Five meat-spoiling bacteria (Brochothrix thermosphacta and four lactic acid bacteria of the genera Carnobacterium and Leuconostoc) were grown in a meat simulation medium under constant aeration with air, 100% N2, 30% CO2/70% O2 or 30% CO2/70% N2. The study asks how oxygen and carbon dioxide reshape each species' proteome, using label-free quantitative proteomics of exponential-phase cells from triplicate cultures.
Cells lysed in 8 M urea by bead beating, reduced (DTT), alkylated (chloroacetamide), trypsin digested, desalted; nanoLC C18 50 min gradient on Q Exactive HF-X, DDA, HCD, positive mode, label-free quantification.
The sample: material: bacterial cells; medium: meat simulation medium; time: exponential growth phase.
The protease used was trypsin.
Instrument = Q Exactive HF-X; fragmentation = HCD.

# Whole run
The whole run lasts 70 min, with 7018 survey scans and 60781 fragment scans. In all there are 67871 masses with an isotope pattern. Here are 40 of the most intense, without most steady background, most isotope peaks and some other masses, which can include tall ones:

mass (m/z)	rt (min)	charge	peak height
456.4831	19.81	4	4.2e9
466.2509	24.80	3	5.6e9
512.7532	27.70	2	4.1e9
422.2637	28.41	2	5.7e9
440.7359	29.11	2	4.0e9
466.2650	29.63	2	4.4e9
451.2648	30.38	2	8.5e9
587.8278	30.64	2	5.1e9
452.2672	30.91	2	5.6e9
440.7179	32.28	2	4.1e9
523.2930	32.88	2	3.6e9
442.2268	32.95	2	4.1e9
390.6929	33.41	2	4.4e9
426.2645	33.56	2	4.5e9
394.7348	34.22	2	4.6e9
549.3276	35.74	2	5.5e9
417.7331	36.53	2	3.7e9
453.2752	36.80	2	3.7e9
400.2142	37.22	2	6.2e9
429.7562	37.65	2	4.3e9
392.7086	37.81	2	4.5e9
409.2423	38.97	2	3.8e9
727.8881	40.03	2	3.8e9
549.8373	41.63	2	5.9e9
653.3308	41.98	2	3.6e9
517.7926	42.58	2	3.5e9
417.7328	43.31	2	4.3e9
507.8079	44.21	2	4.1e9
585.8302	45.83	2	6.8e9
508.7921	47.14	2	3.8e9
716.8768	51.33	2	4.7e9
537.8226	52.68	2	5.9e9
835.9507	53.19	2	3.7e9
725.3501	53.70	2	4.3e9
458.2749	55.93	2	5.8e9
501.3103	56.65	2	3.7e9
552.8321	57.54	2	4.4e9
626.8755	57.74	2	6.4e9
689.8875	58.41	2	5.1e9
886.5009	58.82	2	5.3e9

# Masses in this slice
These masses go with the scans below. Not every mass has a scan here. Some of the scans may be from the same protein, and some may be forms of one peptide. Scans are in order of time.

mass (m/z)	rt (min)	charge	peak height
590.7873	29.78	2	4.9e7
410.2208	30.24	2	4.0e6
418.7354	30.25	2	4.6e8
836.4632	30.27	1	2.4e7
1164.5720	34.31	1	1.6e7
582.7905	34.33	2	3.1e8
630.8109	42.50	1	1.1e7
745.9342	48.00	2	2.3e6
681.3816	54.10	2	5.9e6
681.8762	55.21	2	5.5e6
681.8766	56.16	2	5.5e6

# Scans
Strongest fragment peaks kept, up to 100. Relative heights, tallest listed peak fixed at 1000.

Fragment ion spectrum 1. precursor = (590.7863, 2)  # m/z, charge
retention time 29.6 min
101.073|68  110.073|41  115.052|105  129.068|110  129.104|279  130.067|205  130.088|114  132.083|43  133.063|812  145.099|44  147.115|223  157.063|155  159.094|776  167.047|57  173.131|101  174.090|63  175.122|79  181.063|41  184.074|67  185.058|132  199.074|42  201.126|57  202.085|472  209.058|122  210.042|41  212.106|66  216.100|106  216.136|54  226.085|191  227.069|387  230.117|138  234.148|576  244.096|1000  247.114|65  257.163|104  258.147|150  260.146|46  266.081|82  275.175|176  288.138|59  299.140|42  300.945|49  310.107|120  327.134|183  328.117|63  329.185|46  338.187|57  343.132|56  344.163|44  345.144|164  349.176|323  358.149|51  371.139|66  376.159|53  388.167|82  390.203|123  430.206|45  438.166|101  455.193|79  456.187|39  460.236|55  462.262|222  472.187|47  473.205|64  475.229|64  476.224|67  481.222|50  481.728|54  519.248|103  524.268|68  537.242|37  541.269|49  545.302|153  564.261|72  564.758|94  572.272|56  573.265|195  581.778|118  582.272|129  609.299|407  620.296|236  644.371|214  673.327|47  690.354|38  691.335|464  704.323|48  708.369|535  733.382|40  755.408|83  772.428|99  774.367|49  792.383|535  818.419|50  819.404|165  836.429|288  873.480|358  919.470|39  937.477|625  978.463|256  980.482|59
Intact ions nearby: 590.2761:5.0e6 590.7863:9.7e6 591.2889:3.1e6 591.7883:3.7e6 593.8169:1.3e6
Rank 1: DQTQVM(ox)IDSK
Probability correct: 0.99
Protein: DUF2969 family protein (KII88_08630, A0AB35G181)
Assignments: {"Q immonium": 101.073, "y1-18": 129.104, "y1-17": 130.088, "y1": 147.115, "internal-QT-18": 212.106, "a2": 216.100, "y2-18": 216.136, "b2-18": 226.085, "b2-17": 227.069, "internal-QT": 230.117, "y2": 234.148, "b2": 244.096, "internal-VM(ox)": 247.114, "b3-18": 327.134, "b3-17": 328.117, "internal-TQV": 329.185, "b3": 345.144, "y3": 349.176, "internal-M(ox)ID": 376.159, "b4-18": 455.193, "y8-18(2+)": 460.236, "y4": 462.262, "b4": 473.205, "internal-VM(ox)ID": 475.229, "internal-TQVM(ox)": 476.224, "y9-18(2+)": 524.268, "y5-64": 545.302, "b5": 572.272, "p-18(2+)": 581.778, "p-17(2+)": 582.272, "y5": 609.299, "y6-64": 644.371, "y6-18": 690.354, "y6-17": 691.335, "y6": 708.369, "y7-64": 772.428, "y7-18": 818.419, "y7-17": 819.404, "y7": 836.429, "y8-64": 873.480, "y8-18": 919.470, "y8": 937.477}

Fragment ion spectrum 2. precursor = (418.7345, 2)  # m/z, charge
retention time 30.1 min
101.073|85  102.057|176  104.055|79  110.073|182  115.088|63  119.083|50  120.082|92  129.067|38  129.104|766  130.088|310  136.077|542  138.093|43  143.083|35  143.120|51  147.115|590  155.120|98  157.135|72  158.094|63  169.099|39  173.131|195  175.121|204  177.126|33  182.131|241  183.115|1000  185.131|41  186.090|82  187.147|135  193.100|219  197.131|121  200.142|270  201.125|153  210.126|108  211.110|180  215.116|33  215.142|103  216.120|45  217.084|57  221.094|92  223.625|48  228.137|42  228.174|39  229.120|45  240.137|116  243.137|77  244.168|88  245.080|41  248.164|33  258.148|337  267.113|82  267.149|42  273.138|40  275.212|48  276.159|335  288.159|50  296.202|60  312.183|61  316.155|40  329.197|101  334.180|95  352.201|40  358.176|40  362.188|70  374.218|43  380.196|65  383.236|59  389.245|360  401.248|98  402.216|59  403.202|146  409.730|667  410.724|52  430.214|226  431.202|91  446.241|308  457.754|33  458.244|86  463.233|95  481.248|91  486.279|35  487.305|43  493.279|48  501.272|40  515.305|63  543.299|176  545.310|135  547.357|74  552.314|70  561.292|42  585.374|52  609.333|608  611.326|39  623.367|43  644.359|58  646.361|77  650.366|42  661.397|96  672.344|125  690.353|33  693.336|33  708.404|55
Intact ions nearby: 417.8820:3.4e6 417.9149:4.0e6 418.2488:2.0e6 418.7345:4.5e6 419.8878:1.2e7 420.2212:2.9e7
Rank 1: QVGYIEK
Probability correct: 0.99
Protein: DUF2969 family protein (KII88_08630, A0AB35G181)
Assignments: {"a1": 101.073, "E immonium": 102.057, "y1-18": 129.104, "y1-17": 130.088, "Y immonium": 136.077, "y1": 147.115, "a2": 200.142, "b2-18": 210.126, "b2-17": 211.110, "b2": 228.137, "y2-18": 258.148, "b3-18": 267.149, "y2": 276.159, "internal-GYI": 334.180, "y3": 389.245, "p-18(2+)": 409.730, "b4-18": 430.214, "b4-17": 431.202, "b5-18": 543.299, "y4": 552.314, "y5": 609.333, "b6-18": 672.344, "b6": 690.353, "y6": 708.404}

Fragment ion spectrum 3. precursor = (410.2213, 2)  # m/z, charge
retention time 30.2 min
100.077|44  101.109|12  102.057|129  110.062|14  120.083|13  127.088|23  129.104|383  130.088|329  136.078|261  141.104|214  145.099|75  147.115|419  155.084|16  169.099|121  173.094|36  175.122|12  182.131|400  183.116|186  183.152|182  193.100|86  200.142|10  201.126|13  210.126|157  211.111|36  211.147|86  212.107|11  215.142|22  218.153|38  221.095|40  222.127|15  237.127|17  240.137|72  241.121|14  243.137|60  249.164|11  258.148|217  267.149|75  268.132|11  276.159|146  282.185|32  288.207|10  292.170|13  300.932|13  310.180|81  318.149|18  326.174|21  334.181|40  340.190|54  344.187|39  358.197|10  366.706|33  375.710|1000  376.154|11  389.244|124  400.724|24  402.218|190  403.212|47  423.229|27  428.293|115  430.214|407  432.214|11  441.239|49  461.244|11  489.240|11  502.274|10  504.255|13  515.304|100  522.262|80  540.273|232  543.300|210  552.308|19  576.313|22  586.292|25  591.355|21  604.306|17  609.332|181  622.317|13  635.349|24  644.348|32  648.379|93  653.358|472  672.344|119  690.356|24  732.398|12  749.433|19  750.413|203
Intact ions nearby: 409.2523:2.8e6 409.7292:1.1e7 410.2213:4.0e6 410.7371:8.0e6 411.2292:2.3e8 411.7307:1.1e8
Relative to scan 2, this peptide measures about 17.03 Da lighter. Shared peaks include scan 2's y1, y2, y3, y4 and y5. Shifted by that mass: scan 2's b2 to 211.111.
Rank 1: (pyro)-QVGYIEK
Probability correct: 0.99
Protein: DUF2969 family protein (KII88_08630, A0AB35G181)
Assignments: {"K immonium": 101.109, "E immonium": 102.057, "y1-18": 129.104, "y1-17": 130.088, "Y immonium": 136.078, "y1": 147.115, "a2": 183.116, "b2-18": 193.100, "b2": 211.111, "a3": 240.137, "y2-18": 258.148, "b3": 268.132, "y2": 276.159, "internal-GYI": 334.181, "y3": 389.244, "y4": 552.308, "y5": 609.332}

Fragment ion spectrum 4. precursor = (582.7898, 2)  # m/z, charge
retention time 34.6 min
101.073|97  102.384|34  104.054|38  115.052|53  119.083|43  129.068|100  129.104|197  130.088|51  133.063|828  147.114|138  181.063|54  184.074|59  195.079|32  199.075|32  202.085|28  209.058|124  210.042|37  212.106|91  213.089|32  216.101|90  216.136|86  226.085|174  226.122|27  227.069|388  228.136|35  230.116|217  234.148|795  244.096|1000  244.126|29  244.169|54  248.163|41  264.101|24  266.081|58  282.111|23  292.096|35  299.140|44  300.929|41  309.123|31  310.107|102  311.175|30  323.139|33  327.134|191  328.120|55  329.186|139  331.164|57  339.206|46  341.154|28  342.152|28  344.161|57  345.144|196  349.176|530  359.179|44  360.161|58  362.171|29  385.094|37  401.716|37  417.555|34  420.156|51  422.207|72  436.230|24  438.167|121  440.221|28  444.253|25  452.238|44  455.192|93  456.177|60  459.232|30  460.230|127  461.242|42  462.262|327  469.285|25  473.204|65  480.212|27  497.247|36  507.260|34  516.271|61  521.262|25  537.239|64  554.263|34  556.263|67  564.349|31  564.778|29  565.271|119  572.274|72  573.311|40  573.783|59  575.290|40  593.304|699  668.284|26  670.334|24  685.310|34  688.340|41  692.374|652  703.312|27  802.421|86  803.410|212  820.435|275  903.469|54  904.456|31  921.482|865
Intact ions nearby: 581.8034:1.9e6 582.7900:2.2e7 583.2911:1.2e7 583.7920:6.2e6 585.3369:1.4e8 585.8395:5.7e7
Against scan 1, the neutral mass is about 15.99 Da lighter. Shared peaks include that scan's b2, b3, b4, b5, y1, y2, y3 and y4. Moved by the same mass: that scan's y5 to 593.304, y6 to 692.374, y7 to 820.435, y8 to 921.482.
Rank 1: DQTQVMIDSK
Probability correct: 0.99
Protein: DUF2969 family protein (KII88_08630, A0AB35G181)
Assignments: {"Q immonium": 101.073, "M immonium": 104.054, "y1-18": 129.104, "y1-17": 130.088, "y1": 147.114, "internal-QT-18": 212.106, "a2": 216.101, "y2-18": 216.136, "b2-18": 226.085, "b2-17": 227.069, "internal-QV": 228.136, "internal-QT": 230.116, "y2": 234.148, "b2": 244.096, "internal-TQV-18": 311.175, "b3-18": 327.134, "b3-17": 328.120, "internal-TQV": 329.186, "y3-18": 331.164, "b3": 345.144, "y3": 349.176, "internal-QVM": 359.179, "internal-MID": 360.161, "y7-18(2+)": 401.716, "y4-18": 444.253, "y8-18(2+)": 452.238, "b4-18": 455.192, "b4-17": 456.177, "internal-VMID": 459.232, "internal-TQVM": 460.230, "y8(2+)": 461.242, "y4": 462.262, "b4": 473.204, "y9-18(2+)": 516.271, "b5-18": 554.263, "b5": 572.274, "p-18(2+)": 573.783, "y5-18": 575.290, "y5": 593.304, "b6-18": 685.310, "y6": 692.374, "b6": 703.312, "y7-18": 802.421, "y7-17": 803.410, "y7": 820.435, "y8-18": 903.469, "y8-17": 904.456, "y8": 921.482}

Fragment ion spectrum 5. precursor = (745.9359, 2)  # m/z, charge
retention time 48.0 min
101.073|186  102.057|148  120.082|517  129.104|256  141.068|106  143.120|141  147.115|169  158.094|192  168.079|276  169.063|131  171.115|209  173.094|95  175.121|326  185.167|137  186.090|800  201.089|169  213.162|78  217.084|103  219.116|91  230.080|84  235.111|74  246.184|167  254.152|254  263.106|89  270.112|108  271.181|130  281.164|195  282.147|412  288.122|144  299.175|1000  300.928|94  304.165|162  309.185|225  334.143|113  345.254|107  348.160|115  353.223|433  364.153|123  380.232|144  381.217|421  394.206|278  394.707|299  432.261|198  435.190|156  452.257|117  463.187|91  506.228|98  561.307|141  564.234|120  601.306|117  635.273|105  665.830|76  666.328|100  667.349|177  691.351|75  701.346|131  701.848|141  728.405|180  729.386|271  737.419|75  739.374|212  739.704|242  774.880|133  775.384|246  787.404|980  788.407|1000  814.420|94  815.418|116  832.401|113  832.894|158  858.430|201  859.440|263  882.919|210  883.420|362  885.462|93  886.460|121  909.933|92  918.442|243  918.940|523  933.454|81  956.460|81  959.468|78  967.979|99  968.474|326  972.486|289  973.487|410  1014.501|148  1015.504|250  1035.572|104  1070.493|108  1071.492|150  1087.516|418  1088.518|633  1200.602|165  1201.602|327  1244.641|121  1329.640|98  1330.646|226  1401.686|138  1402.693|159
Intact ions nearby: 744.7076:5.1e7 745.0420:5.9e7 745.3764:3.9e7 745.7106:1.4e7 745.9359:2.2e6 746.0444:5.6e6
Rank 1: KNQNFSVDLVVVK via the M+1 peak
Probability correct: 0.25
Protein: DUF2969 family protein (KII88_08630, A0AB35G181), if the peptide is right
Assignments: {"Q immonium": 101.073, "F immonium": 120.082, "y1-18": 129.104, "y1": 147.115, "y2": 246.184, "y3": 345.254, "b6-18": 701.346, "b8": 933.454}

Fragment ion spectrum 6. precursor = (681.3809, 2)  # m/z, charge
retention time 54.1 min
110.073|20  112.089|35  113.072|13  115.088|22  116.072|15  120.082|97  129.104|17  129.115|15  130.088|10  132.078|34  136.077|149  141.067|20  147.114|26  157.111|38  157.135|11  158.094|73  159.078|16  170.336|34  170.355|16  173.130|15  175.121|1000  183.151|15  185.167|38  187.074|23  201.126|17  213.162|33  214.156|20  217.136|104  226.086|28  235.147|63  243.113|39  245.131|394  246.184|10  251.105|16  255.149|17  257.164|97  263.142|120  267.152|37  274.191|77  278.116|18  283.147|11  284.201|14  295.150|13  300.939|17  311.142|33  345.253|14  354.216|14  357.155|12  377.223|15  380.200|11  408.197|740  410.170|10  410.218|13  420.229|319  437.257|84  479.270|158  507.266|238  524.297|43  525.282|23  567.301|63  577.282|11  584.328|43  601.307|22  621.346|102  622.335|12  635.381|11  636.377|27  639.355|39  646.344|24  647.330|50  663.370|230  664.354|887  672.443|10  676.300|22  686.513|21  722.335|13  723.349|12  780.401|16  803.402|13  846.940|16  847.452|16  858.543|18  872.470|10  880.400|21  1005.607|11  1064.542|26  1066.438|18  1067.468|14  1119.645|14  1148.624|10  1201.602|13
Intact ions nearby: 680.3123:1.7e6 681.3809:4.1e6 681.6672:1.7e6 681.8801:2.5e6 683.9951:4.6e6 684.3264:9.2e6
Rank 1: NQNFSVDLVVVK
Probability correct: 0.90
Protein: DUF2969 family protein (KII88_08630, A0AB35G181)
Assignments: {"F immonium": 120.082, "y1-18": 129.104, "y1-17": 130.088, "y1": 147.114, "b2-17": 226.086, "b2": 243.113, "y2": 246.184, "y3": 345.253, "b3": 357.155, "y6": 672.443, "y8": 858.543, "y9": 1005.607, "y10": 1119.645}

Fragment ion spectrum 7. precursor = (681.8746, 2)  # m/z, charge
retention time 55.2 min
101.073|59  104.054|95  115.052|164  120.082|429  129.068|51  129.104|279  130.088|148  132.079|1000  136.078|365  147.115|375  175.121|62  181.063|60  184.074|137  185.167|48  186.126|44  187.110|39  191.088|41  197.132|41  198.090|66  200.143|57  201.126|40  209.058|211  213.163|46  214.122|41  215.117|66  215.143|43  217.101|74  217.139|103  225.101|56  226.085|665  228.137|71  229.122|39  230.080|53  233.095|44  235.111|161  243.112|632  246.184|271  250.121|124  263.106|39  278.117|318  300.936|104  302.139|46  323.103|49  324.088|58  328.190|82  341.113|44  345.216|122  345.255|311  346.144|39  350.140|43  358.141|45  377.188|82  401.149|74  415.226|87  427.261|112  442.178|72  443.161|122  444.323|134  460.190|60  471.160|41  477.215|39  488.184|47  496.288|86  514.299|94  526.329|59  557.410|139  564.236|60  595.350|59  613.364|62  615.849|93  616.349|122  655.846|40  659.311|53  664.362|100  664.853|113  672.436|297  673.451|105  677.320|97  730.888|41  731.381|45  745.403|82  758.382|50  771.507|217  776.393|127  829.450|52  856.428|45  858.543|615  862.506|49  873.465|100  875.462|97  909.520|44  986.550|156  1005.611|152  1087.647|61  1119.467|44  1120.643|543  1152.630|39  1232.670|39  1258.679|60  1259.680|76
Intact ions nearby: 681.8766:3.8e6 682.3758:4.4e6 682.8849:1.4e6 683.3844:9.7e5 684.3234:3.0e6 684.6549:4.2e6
Against scan 6, the neutral mass is about 0.99 Da heavier. Recurring here: scan 6's b2, y1, y2, y3, y6, y8 and y9. Shifted by that mass: scan 6's b3 to 358.141, y10 to 1120.643.
Rank 1: NQN(deam)FSVDLVVVK
Probability correct: 0.99
Protein: DUF2969 family protein (KII88_08630, A0AB35G181)
Assignments: {"Q immonium": 101.073, "F immonium": 120.082, "y1-18": 129.104, "y1-17": 130.088, "y1": 147.115, "internal-LV-28": 185.167, "internal-SV": 187.110, "internal-DL-28": 201.126, "internal-LV": 213.163, "a2": 215.117, "internal-FS-18": 217.101, "b2-18": 225.101, "b2-17": 226.085, "internal-DL": 229.122, "internal-FS": 235.111, "b2": 243.112, "y2": 246.184, "internal-N(deam)F": 263.106, "internal-SVD": 302.139, "internal-VDL": 328.190, "b3-17": 341.113, "y3": 345.255, "internal-N(deam)FS": 350.140, "b3": 358.141, "internal-SVDL": 415.226, "internal-VDLV": 427.261, "y4": 444.323, "b4-17": 488.184, "y5": 557.410, "y11-18(2+)": 615.849, "y11-18(2+) M+1": 616.349, "y6": 672.436, "y7": 771.507, "y8": 858.543, "y9": 1005.611, "y10": 1120.643}

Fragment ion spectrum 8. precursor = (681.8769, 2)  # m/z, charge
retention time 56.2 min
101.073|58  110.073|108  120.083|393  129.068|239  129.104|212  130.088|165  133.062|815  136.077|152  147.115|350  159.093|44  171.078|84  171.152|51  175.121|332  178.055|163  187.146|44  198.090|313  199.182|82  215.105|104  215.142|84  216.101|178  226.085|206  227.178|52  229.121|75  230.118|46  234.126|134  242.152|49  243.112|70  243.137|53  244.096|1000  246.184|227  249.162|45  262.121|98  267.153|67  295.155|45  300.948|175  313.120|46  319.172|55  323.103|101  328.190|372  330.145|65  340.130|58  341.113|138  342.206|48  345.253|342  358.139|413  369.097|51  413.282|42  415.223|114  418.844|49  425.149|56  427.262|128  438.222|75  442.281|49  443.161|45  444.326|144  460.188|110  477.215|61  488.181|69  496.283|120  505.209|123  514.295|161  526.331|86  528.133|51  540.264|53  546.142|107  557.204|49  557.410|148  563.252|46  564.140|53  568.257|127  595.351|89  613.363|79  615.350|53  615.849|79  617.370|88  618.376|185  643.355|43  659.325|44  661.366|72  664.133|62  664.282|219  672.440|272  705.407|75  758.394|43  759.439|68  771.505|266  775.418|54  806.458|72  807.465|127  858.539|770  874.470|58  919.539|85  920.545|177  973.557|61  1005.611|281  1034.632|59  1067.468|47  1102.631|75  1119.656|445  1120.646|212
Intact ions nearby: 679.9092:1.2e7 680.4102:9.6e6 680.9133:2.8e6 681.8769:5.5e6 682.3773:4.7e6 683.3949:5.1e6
Same precursor as scan 7. A modification may sit on another residue here, which would move the fragments between the two sites. Recurring here: scan 7's y2, y3, y4, y5, y6, y7, y8 and y9.
Rank 1: N(deam)QNFSVDLVVVK
Probability correct: 0.80
Runners-up: NQN(deam)FSVDLVVVK (prob. 0.10); NQ(deam)NFSVDLVVVK (prob. 0.05)
These differ only in where the modification sits.
Protein: DUF2969 family protein (KII88_08630, A0AB35G181)
Assignments (top candidate): {"Q immonium": 101.073, "F immonium": 120.083, "y1-18": 129.104, "y1-17": 130.088, "y1": 147.115, "internal-VD": 215.105, "a2": 216.101, "b2-18": 226.085, "internal-DL": 229.121, "internal-NF-28": 234.126, "internal-QN": 243.112, "b2": 244.096, "y2": 246.184, "internal-NF": 262.121, "internal-VDL": 328.190, "a3": 330.145, "b3-18": 340.130, "b3-17": 341.113, "y3": 345.253, "b3": 358.139, "internal-SVDL": 415.223, "internal-VDLV": 427.262, "y4": 444.326, "a4": 477.215, "b4-17": 488.181, "b4": 505.209, "y5": 557.410, "y11-18(2+)": 615.350, "y11-17(2+)": 615.849, "y6": 672.440, "y7": 771.505, "y8": 858.539, "y9": 1005.611, "y10-17": 1102.631, "y10": 1119.656}

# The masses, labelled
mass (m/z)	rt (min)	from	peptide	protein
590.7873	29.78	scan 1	DQTQVM(ox)IDSK	DUF2969 family protein (A0AB35G181)
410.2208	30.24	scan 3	(pyro)-QVGYIEK	DUF2969 family protein (A0AB35G181)
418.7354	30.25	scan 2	QVGYIEK	DUF2969 family protein (A0AB35G181)
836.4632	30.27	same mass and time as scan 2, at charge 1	QVGYIEK	DUF2969 family protein (A0AB35G181)
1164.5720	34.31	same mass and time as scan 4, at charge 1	DQTQVMIDSK	DUF2969 family protein (A0AB35G181)
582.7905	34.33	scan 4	DQTQVMIDSK	DUF2969 family protein (A0AB35G181)
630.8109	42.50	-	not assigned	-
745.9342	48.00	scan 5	KNQNFSVDLVVVK via the M+1 peak (only a guess)	DUF2969 family protein (A0AB35G181), if the peptide is right
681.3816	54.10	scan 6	NQNFSVDLVVVK	DUF2969 family protein (A0AB35G181)
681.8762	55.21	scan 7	NQN(deam)FSVDLVVVK	DUF2969 family protein (A0AB35G181)
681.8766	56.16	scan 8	N(deam)QNFSVDLVVVK (site uncertain)	DUF2969 family protein (A0AB35G181)

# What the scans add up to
- Scans 1, 2, 3, 4, 6, 7 and 8: 3 peptides of DUF2969 family protein (KII88_08630, A0AB35G181). These scans cover residues 5-33 of its 69 residues. Scan 5 may belong here too.